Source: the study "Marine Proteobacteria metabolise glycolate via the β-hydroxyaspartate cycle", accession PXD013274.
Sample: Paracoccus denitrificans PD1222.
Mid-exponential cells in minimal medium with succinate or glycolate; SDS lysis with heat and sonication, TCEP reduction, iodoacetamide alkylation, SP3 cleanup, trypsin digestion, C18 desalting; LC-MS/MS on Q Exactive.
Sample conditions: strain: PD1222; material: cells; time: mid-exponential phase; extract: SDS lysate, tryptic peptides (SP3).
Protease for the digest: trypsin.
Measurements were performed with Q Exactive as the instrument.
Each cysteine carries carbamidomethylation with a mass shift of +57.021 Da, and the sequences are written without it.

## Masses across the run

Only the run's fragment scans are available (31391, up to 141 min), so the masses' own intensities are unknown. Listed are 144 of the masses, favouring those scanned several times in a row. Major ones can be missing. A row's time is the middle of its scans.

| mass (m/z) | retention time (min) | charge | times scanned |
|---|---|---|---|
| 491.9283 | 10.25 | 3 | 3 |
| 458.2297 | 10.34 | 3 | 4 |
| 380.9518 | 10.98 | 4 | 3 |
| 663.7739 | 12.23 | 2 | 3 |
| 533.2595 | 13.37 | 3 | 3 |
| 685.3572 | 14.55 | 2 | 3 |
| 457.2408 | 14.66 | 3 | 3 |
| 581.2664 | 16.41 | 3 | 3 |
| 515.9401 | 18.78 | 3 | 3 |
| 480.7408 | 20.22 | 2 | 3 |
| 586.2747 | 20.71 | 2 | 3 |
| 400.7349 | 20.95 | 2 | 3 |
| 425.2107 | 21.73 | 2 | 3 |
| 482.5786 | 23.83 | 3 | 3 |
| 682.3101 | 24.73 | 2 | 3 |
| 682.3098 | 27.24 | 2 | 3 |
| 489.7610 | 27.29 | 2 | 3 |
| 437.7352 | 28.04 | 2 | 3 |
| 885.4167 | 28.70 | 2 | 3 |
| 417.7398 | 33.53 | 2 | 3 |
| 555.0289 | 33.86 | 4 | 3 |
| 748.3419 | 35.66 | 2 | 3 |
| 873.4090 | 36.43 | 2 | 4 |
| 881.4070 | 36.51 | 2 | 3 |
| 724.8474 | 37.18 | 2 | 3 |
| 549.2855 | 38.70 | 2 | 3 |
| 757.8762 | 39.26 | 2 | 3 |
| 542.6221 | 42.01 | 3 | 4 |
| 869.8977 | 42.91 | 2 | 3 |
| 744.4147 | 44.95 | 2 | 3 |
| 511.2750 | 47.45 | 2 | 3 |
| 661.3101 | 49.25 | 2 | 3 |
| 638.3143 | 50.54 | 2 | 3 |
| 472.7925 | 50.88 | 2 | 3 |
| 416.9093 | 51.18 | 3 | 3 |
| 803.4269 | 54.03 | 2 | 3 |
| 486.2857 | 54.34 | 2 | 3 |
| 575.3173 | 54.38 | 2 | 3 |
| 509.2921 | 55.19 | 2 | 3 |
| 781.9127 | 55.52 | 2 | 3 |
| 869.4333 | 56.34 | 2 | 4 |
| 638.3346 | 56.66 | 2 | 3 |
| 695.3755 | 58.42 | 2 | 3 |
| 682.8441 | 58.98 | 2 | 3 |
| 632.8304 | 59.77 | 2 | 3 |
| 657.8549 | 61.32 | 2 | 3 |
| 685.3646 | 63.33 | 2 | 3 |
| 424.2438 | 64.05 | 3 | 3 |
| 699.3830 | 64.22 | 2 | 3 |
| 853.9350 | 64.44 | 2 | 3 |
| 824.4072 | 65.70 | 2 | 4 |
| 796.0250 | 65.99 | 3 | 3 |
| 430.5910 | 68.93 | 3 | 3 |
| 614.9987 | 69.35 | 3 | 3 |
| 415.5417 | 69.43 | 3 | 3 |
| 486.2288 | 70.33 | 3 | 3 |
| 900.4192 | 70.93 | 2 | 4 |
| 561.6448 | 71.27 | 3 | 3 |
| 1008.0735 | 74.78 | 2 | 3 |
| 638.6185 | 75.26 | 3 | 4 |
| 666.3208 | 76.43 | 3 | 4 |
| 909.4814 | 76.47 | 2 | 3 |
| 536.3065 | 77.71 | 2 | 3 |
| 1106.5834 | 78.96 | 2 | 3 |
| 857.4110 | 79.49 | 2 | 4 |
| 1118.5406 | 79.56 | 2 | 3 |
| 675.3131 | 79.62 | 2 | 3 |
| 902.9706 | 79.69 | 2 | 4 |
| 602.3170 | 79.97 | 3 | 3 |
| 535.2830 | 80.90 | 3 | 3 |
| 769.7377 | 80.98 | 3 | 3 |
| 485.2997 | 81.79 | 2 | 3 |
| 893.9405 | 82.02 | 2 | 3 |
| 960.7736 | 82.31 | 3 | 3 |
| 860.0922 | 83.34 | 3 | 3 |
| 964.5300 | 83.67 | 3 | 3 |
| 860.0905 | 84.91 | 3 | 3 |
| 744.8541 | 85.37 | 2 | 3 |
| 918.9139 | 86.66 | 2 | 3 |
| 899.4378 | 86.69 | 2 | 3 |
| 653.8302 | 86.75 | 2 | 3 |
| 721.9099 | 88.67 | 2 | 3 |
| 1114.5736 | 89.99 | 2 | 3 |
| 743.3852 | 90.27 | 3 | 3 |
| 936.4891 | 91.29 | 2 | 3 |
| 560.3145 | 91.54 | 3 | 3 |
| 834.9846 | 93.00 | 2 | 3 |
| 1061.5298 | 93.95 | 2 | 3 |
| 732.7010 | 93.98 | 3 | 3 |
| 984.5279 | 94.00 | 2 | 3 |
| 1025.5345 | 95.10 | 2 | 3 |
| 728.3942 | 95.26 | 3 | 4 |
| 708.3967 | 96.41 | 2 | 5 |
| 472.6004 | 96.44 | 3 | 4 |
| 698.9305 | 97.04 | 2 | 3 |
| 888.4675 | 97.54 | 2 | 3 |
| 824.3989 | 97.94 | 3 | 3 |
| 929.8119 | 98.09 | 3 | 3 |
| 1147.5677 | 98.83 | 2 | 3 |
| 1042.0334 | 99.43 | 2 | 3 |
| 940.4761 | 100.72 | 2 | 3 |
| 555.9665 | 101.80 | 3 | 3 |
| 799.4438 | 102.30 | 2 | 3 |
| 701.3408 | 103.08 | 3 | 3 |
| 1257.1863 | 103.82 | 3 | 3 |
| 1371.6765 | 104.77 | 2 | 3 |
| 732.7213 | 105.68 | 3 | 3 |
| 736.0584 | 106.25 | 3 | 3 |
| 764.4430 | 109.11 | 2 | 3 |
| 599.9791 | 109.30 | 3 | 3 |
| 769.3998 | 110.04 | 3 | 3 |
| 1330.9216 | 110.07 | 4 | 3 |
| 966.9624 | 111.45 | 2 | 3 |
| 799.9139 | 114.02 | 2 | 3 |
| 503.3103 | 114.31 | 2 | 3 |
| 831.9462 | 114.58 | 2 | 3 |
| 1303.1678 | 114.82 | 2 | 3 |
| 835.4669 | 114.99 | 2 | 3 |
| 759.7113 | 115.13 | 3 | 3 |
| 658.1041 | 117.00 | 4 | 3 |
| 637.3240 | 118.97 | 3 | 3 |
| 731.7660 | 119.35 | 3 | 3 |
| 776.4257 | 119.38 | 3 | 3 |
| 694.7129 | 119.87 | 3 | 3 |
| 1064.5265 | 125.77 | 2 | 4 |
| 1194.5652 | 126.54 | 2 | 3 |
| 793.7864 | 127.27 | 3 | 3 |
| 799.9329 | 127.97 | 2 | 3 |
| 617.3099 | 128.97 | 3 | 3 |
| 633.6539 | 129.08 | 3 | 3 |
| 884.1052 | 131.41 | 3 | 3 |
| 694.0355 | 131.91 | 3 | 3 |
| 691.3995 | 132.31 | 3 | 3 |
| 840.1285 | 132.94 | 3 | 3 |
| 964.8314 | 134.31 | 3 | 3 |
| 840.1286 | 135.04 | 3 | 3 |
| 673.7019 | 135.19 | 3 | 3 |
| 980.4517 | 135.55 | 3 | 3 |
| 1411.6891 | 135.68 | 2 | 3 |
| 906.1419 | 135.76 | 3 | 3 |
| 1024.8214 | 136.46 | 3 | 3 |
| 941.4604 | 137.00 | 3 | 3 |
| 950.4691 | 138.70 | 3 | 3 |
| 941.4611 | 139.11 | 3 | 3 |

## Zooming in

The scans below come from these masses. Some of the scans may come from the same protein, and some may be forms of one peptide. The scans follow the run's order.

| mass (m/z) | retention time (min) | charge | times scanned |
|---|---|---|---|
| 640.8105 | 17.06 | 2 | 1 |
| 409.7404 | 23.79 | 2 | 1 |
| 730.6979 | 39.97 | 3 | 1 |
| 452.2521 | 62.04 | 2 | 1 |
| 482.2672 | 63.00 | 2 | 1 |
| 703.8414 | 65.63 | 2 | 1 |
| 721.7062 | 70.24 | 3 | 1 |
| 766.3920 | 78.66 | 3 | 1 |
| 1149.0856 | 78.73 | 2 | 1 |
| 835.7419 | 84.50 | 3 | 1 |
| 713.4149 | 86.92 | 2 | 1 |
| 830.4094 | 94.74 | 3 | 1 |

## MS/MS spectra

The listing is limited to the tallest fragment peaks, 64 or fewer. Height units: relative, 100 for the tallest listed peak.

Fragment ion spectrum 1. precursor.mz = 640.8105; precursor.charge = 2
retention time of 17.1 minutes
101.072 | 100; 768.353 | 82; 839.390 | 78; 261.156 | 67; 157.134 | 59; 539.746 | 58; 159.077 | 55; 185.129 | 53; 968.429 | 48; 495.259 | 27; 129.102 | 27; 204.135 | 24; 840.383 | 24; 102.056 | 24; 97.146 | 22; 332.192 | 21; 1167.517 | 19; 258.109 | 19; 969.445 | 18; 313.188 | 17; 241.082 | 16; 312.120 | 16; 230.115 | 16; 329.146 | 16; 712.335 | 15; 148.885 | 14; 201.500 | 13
Shortlist: {"LAQEAGTDYAGGK": 0.99}
From: Short-chain dehydrogenase/reductase SDR (Pden_4577, A1BAU6)
Ion assignments: 204.14 y2 +GK; 261.16 y3 +G; 332.19 y4 +A; 495.26 y5 +Y; 768.35 y8 +GTD; 839.39 y9 +A; 968.43 y10 +E; 1167.52 y12 +AQ; 185.13 b2 +LA; 313.19 b3 +Q; 129.10 y1-H2O; 539.75 y11-H2O^2+; 157.13 a2; 159.08 internal GT; 230.12 internal AGT; 258.11 internal QE; 329.15 internal AQE; 101.07 imm Q; 102.06 imm E

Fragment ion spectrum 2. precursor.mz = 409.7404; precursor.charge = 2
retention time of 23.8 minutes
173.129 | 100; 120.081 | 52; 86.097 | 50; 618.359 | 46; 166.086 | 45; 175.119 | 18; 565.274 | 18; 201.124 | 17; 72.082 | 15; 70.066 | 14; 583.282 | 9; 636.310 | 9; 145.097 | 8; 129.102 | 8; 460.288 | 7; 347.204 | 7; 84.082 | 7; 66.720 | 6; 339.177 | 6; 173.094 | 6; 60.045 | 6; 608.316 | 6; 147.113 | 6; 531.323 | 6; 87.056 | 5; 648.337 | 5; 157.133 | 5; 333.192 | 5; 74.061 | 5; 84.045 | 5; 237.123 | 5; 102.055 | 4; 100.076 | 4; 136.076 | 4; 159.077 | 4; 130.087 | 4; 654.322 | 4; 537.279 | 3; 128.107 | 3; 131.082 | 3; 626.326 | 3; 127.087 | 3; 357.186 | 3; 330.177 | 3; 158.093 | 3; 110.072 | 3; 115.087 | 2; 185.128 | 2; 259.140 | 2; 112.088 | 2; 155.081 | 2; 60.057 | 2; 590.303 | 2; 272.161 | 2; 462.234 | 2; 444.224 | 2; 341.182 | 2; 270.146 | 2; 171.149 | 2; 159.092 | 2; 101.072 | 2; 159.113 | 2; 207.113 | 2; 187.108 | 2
Shortlist: {"SISAIATR": 0.99}
From: Transcriptional regulator, MarR family (Pden_1068, A1B0Y3)
Ion assignments: 175.12 y1 +R; 347.20 y3 +AT; 460.29 y4 +I; 531.32 y5 +A; 618.36 y6 +S; 201.12 b2 +SI; 158.09 y1-NH3; 259.14 y2-NH3; 330.18 y3-NH3; 270.15 b3-H2O; 341.18 b4-H2O; 60.05 a1; 173.13 a2; 131.08 internal SA-CO; 145.10 internal AT-CO; 155.08 internal AT-H2O; 157.13 internal AI-CO; 159.08 internal SA; 173.09 internal AT; 185.13 internal AI; 272.16 internal ISA; 74.06 imm T; 86.10 imm L/I; 112.09 imm R-NH3

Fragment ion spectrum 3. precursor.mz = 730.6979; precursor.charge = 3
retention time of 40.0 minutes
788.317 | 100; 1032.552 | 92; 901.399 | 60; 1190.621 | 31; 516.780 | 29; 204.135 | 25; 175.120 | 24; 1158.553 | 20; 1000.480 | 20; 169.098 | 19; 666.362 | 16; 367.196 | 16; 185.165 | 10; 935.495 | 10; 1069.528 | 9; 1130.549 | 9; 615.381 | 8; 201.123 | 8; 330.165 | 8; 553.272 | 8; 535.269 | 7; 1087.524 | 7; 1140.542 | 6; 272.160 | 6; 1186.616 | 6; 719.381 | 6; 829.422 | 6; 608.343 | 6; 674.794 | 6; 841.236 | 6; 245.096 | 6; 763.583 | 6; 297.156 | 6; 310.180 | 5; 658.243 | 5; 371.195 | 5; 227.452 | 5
Shortlist: {"TRDDQGDIVSAPAQQQIYGK": 0.90}
From: Binding-protein-dependent transport systems inner membrane component (Pden_2150, A1B3Z8)
Ion assignments: 204.14 y2 +GK; 367.20 y3 +Y; 608.34 y5 +QI; 935.50 y8 +AQQ; 1032.55 y9 +P; 516.78 y9^2+; 1190.62 y11 +SA; 788.32 b7; 901.40 b8 +I; 1000.48 b9 +V; 1158.55 b11 +SA; 719.38 y6-NH3; 1140.54 b11-H2O; 1130.55 a11; 169.10 internal AP; 297.16 internal PAQ; 553.27 internal PAQQQ; 666.36 internal PAQQQI

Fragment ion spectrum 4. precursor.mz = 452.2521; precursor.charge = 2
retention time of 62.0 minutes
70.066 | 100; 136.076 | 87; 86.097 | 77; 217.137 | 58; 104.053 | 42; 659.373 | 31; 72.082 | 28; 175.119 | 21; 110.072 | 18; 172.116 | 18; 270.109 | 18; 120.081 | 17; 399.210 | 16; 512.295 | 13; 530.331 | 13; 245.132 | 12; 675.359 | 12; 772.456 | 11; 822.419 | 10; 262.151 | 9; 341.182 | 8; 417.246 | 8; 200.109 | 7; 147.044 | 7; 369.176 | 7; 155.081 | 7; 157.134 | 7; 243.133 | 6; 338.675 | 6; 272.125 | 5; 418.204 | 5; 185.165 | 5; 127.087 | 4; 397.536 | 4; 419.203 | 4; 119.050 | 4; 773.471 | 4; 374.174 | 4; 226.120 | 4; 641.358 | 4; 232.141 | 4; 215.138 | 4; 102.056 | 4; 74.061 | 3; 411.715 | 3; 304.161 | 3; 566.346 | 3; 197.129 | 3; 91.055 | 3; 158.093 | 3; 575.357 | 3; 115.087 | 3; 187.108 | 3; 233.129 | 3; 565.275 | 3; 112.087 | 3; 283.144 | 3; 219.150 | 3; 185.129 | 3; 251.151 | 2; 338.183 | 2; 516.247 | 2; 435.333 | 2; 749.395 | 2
Shortlist: {"MLEILER": 0.99}
From: Pseudoazurin (Pden_1359, A1B1R6)
Ion assignments: 175.12 y1 +R; 304.16 y2 +E; 417.25 y3 +L; 530.33 y4 +I; 659.37 y5 +E; 772.46 y6 +L; 245.13 b2 +ML; 374.17 b3 +E; 158.09 y1-NH3; 641.36 y5-H2O; 217.14 a2; 86.10 imm L/I; 102.06 imm E; 104.05 imm M; 112.09 imm R-NH3

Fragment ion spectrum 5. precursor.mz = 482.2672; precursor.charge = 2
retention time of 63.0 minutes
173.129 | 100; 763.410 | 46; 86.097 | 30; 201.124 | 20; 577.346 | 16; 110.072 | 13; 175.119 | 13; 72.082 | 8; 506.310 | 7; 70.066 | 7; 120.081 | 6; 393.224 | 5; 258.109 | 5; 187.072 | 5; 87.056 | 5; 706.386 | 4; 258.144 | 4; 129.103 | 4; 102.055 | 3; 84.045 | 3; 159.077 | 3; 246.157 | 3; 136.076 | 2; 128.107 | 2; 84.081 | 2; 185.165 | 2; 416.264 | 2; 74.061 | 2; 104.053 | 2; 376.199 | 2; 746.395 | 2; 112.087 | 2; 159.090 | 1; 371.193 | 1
Shortlist: {"SLGEALFAR": 0.99}
From: Transcriptional regulator, MarR family (Pden_1068, A1B0Y3)
Ion assignments: 175.12 y1 +R; 246.16 y2 +A; 393.22 y3 +F; 506.31 y4 +L; 577.35 y5 +A; 706.39 y6 +E; 763.41 y7 +G; 201.12 b2 +SL; 258.14 b3 +G; 376.20 y3-NH3; 173.13 a2; 159.08 internal GE-CO; 187.07 internal GE; 258.11 internal GEA; 371.19 internal LGEA; 84.05 imm E-H2O; 86.10 imm L/I; 102.06 imm E; 112.09 imm R-NH3; 120.08 imm F

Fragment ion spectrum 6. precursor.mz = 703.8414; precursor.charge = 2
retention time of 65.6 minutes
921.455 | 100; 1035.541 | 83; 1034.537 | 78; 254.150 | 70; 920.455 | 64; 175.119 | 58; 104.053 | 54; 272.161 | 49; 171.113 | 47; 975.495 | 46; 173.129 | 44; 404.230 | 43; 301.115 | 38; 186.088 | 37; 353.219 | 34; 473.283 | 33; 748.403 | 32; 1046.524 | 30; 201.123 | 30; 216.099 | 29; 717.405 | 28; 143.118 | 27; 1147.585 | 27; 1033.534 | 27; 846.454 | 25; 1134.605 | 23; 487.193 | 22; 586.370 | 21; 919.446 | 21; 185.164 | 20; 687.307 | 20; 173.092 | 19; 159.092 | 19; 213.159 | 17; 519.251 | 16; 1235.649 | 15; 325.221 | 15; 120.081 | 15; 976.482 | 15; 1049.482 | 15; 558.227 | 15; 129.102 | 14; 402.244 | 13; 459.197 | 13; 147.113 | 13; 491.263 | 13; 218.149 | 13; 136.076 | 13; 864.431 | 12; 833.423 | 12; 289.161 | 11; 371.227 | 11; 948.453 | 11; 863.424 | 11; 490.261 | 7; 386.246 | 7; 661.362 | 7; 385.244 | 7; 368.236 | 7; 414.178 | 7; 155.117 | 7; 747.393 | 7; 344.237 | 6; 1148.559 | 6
Shortlist: {"AGMTAEEMIALNR": 0.99}
From: Transcriptional regulator, MarR family (Pden_1068, A1B0Y3)
Ion assignments: 175.12 y1 +R; 289.16 y2 +N; 402.24 y3 +L; 473.28 y4 +A; 586.37 y5 +I; 717.41 y6 +M; 846.45 y7 +E; 975.50 y8 +E; 1046.52 y9 +A; 1147.59 y10 +T; 414.18 b5-H2O; 104.05 imm M

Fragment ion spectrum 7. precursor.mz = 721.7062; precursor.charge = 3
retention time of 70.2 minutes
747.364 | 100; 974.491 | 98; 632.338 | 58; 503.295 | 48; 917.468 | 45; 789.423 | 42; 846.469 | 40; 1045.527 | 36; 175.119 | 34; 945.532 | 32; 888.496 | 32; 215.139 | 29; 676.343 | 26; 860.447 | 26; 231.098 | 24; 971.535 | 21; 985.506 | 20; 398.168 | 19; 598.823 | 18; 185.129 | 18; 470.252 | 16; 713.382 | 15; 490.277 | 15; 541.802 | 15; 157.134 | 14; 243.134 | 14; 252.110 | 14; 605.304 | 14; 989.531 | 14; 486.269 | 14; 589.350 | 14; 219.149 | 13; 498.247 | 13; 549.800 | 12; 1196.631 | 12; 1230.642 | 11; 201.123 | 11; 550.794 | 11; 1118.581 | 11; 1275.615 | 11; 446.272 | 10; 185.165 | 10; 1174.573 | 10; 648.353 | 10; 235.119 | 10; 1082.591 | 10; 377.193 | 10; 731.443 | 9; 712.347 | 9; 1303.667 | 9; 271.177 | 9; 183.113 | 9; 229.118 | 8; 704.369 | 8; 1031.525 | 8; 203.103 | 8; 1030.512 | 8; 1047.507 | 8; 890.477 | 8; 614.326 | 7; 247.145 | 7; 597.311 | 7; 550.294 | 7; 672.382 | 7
Shortlist: {"ALDPHAAIVTEAGGLDEGGTLR": 0.99}
From: Binding-protein-dependent transport systems inner membrane component (Pden_2150, A1B3Z8)
Ion assignments: 175.12 y1 +R; 446.27 y4 +GTL; 503.30 y5 +G; 632.34 y6 +E; 747.36 y7 +D; 860.45 y8 +L; 917.47 y9 +G; 974.49 y10 +G; 1045.53 y11 +A; 1174.57 y12 +E; 1275.62 y13 +T; 185.13 b2 +AL; 605.30 b6; 676.34 b7 +A; 789.42 b8 +I; 888.50 b9 +V; 1118.58 b11 +TE; 1303.67 b14 +AGG; 271.18 y2-NH3; 486.27 y5-NH3; 614.33 y6-H2O; 971.54 b10-H2O; 550.79 b11-H2O^2+; 157.13 a2; 183.11 internal VT-H2O; 201.12 internal VT; 203.10 internal TE-CO; 215.14 internal TL; 229.12 internal LD; 231.10 internal TE; 235.12 internal PH; 377.19 internal PHAA; 490.28 internal PHAAI; 589.35 internal PHAAIV

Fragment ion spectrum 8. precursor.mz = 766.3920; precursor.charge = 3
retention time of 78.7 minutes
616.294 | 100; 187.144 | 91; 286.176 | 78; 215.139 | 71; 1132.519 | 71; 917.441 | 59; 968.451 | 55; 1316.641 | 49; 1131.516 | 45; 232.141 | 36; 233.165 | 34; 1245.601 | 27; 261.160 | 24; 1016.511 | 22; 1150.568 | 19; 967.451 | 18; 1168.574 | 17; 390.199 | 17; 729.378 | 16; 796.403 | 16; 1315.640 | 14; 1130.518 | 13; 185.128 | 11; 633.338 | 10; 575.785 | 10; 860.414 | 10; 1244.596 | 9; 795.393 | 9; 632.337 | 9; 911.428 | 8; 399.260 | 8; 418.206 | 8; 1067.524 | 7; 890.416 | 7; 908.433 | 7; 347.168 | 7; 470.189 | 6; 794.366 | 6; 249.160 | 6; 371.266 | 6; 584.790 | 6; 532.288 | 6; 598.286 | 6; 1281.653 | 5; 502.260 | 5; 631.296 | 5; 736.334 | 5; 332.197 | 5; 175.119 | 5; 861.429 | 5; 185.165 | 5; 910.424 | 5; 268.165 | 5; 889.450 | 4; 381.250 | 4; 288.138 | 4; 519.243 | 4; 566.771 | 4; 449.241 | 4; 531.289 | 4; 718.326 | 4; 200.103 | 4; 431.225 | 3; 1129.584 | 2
Shortlist: {"FLATSPGHNAATIVGMIPEGGEK": 0.99}
From: Pseudoazurin (Pden_1359, A1B1R6)
Ion assignments: 390.20 y4; 519.24 y5 +E; 616.29 y6 +P; 729.38 y7 +I; 860.41 y8 +M; 917.44 y9 +G; 1016.51 y10 +V; 1129.58 y11 +I; 889.45 y18^2+; 261.16 b2 +FL; 332.20 b3 +A; 1067.52 b11; 1168.57 b12 +T; 584.79 b12^2+; 1281.65 b13 +I; 598.29 y6-H2O; 908.43 b9-NH3; 1150.57 b12-H2O; 575.79 b12-H2O^2+; 233.17 a2; 288.14 internal VGM; 470.19 internal PEGGE
Likely interfering peptide: TIALYGDYTLADGR (2+, m/z 764.89): 175.12 y1; 215.14 b2; 232.14 y2; 286.18 b3; 347.17 y3; 399.26 b4; 418.21 y4; 531.29 y5; 632.34 y6; 910.42 y8; 967.45 y9; 1130.52 y10

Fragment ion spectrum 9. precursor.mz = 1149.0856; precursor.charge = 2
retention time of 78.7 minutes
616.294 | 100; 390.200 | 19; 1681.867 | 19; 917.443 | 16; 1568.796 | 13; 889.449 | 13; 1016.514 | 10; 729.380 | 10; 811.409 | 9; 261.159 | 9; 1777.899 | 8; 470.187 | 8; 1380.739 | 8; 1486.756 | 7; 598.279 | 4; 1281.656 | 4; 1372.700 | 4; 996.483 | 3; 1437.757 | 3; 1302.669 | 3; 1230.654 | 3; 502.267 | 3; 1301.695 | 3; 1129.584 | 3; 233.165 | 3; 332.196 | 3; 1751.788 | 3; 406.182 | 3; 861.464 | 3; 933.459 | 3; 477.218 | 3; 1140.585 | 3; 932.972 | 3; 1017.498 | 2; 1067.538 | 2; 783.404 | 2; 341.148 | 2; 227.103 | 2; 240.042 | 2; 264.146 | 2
The same neutral mass as scan 8, in a different charge state and at about the same time. The peaks in common include scan 8's b13, y4, y6, y7, y9, y10, y11 and y18^2+.
Shortlist: {"FLATSPGHNAATIVGMIPEGGEK": 0.99}
From: Pseudoazurin (Pden_1359, A1B1R6)
Ion assignments: 390.20 y4; 616.29 y6 +PE; 729.38 y7 +I; 917.44 y9 +GM; 1016.51 y10 +V; 1129.58 y11 +I; 1230.65 y12 +T; 1301.70 y13 +A; 1372.70 y14 +A; 1486.76 y15 +N; 1777.90 y18 +PGH; 889.45 y18^2+; 932.97 y19^2+ +S; 261.16 b2 +FL; 332.20 b3 +A; 811.41 b8; 996.48 b10 +NA; 1067.54 b11 +A; 1281.66 b13 +TI; 1380.74 b14 +V; 1437.76 b15 +G; 1568.80 b16 +M; 1681.87 b17 +I; 598.28 y6-H2O; 502.27 b5-H2O; 233.17 a2; 1140.59 precursor-NH3^2+; 227.10 internal PE; 341.15 internal PEGG; 406.18 internal PGHN; 470.19 internal PEGGE

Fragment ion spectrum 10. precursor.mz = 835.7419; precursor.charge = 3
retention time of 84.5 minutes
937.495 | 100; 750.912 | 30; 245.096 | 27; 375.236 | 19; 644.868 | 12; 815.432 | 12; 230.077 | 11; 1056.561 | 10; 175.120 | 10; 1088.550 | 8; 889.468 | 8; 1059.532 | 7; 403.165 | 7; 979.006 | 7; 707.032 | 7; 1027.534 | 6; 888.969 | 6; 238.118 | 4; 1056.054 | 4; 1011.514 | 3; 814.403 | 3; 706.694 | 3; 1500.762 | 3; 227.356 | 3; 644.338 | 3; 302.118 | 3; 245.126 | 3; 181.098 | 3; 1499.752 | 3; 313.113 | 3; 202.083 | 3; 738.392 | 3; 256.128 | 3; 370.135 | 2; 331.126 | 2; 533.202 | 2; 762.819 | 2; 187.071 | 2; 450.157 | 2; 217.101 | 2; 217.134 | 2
Shortlist: {"NDTGPM[Oxidation]PFEPDYLVIRPGDTVR": 0.99}
From: Pseudoazurin (Pden_1359, A1B1R6)
Ion assignments: 175.12 y1 +R; 375.24 y3 +TV; 644.34 y6 +PGD; 644.87 y11^2+; 750.91 y13^2+ +PD; 815.43 y14^2+ +E; 888.97 y15^2+ +F; 937.50 y16^2+ +P; 1059.53 y18^2+ +PM[Oxidation]; 230.08 b2 +ND; 331.13 b3 +T; 1027.53 y18-CH4SO^2+; 313.11 b3-H2O; 370.14 b4-H2O; 202.08 a2; 814.40 precursor-CH4SO^3+; 217.10 internal PM[Oxidation]-CO; 217.13 internal PF-CO; 238.12 internal TGP-H2O; 245.10 internal PM[Oxidation]; 245.13 internal PF; 256.13 internal TGP; 302.12 internal GPM[Oxidation]; 403.17 internal TGPM[Oxidation]; 889.47 y15^2+ 13C

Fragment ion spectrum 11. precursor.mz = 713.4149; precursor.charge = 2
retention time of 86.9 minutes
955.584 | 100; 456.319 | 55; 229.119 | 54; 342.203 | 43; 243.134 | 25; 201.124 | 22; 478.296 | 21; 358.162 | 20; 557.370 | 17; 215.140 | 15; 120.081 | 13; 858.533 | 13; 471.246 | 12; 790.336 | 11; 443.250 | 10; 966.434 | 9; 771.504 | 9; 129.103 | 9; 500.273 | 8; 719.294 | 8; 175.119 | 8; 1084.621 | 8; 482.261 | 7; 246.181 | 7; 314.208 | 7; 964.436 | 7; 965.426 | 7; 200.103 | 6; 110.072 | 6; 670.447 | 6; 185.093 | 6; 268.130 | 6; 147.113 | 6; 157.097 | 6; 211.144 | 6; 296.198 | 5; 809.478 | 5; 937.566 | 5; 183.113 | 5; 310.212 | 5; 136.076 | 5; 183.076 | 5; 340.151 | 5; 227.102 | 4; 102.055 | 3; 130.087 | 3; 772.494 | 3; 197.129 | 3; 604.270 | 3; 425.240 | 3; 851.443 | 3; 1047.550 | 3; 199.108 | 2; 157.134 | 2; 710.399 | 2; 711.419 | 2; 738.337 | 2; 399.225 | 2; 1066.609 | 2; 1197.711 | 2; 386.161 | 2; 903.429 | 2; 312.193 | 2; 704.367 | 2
Shortlist: {"LDLEPSTITPLVK": 0.99}
From: Transcriptional regulator, MarR family (Pden_1068, A1B0Y3)
Ion assignments: 147.11 y1 +K; 246.18 y2 +V; 456.32 y4 +PL; 557.37 y5 +T; 670.45 y6 +I; 771.50 y7 +T; 858.53 y8 +S; 955.58 y9 +P; 478.30 y9^2+; 1084.62 y10 +E; 1197.71 y11 +L; 229.12 b2 +LD; 342.20 b3 +L; 471.25 b4 +E; 129.10 y1-H2O; 130.09 y1-NH3; 937.57 y9-H2O; 1066.61 y10-H2O; 201.12 a2; 314.21 a3; 443.25 a4; 157.10 internal PS-CO; 185.09 internal PS; 197.13 internal TI-H2O; 199.11 internal TP; 211.14 internal PL; 215.14 internal TI; 227.10 internal EP; 243.13 internal LE; 310.21 internal PLV; 312.19 internal ITP; 340.15 internal DLE-H2O; 358.16 internal DLE; 399.23 internal PSTI; 500.27 internal PSTIT; 102.06 imm E

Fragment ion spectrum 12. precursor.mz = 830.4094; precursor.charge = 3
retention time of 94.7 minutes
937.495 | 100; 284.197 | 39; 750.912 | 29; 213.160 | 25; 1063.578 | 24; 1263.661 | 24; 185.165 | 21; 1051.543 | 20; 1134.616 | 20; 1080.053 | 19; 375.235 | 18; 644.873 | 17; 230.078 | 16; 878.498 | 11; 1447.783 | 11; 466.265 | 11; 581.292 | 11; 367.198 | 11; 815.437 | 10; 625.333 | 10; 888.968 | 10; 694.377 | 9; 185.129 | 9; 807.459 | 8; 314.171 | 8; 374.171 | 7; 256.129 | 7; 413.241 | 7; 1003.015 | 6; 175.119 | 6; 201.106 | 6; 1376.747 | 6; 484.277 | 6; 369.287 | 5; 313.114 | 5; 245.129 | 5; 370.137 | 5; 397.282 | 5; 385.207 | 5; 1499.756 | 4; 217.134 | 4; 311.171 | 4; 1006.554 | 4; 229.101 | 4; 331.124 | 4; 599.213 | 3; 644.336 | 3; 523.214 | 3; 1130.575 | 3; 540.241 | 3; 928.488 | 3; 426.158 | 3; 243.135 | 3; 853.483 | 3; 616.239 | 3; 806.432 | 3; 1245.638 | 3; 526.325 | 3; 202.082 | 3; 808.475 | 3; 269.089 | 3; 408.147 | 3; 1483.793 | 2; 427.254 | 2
Relative to scan 10, this peptide measures about 16.00 Da lighter. Recurring here: scan 10's y1, y3, y6, y11^2+, y13^2+, y14^2+, y15^2+ and y16^2+. Shifted by that mass, divided by the ion's charge: scan 10's y18^2+ to 1051.54.
Shortlist: {"NDTGPMPFEPDYLVIRPGDTVR": 0.99}
From: Pseudoazurin (Pden_1359, A1B1R6)
Ion assignments: 175.12 y1 +R; 375.24 y3 +TV; 644.34 y6 +PGD; 644.87 y11^2+; 750.91 y13^2+ +PD; 815.44 y14^2+ +E; 888.97 y15^2+ +F; 937.50 y16^2+ +P; 1003.02 y17^2+ +M; 1051.54 y18^2+ +P; 1080.05 y19^2+ +G; 1130.58 y20^2+ +T; 230.08 b2 +ND; 331.12 b3 +T; 616.24 b6 +GPM; 1483.79 y13-NH3; 806.43 y14-H2O^2+; 928.49 y16-H2O^2+; 313.11 b3-H2O; 370.14 b4-H2O; 599.21 b6-NH3; 202.08 a2; 201.11 internal PM-CO; 217.13 internal PF-CO; 229.10 internal PM; 245.13 internal PF; 256.13 internal TGP; 374.17 internal PFE
Likely interfering peptide: VIAIEAGQAIIDVGYK (2+, m/z 830.47): 213.16 b2; 284.20 b3; 367.20 y3; 397.28 b4; 466.27 y4; 526.33 b5; 581.29 y5; 694.38 y6; 807.46 y7; 853.48 b9; 878.50 y8; 1006.55 y9; 1063.58 y10; 1134.62 y11; 1263.66 y12; 1376.75 y13; 1447.78 y14

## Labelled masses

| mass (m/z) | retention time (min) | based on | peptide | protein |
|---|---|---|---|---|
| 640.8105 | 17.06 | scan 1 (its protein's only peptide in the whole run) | LAQEAGTDYAGGK | Short-chain dehydrogenase/reductase SDR (A1BAU6) (rests on one peptide) |
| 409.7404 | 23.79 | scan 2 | SISAIATR | Transcriptional regulator, MarR family (A1B0Y3) |
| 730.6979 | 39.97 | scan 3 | TRDDQGDIVSAPAQQQIYGK | Binding-protein-dependent transport systems inner membrane component (A1B3Z8) |
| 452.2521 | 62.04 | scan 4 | MLEILER | Pseudoazurin (A1B1R6) |
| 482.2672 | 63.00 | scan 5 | SLGEALFAR | Transcriptional regulator, MarR family (A1B0Y3) |
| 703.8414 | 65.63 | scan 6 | AGMTAEEMIALNR | Transcriptional regulator, MarR family (A1B0Y3) |
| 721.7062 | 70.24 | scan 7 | ALDPHAAIVTEAGGLDEGGTLR | Binding-protein-dependent transport systems inner membrane component (A1B3Z8) |
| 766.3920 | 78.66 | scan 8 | FLATSPGHNAATIVGMIPEGGEK | Pseudoazurin (A1B1R6) |
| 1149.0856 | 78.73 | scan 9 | FLATSPGHNAATIVGMIPEGGEK | Pseudoazurin (A1B1R6) |
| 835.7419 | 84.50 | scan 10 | NDTGPM[Oxidation]PFEPDYLVIRPGDTVR | Pseudoazurin (A1B1R6) |
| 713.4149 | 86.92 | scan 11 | LDLEPSTITPLVK | Transcriptional regulator, MarR family (A1B0Y3) |
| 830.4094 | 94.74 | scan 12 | NDTGPMPFEPDYLVIRPGDTVR | Pseudoazurin (A1B1R6) |

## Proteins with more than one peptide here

- Scans 2, 5, 6 and 11: 4 peptides of Transcriptional regulator, MarR family (Pden_1068, A1B0Y3). These scans cover residues 53-73 and 110-131 of its 147 residues.
- Scans 3 and 7: 2 peptides of Binding-protein-dependent transport systems inner membrane component (Pden_2150, A1B3Z8). These scans cover residues 4-25 and 192-211 of its 433 residues.
- Scans 4, 8, 9, 10 and 12: 3 peptides of Pseudoazurin (Pden_1359, A1B1R6). These scans cover residues 28-72 and 131-137 of its 141 residues.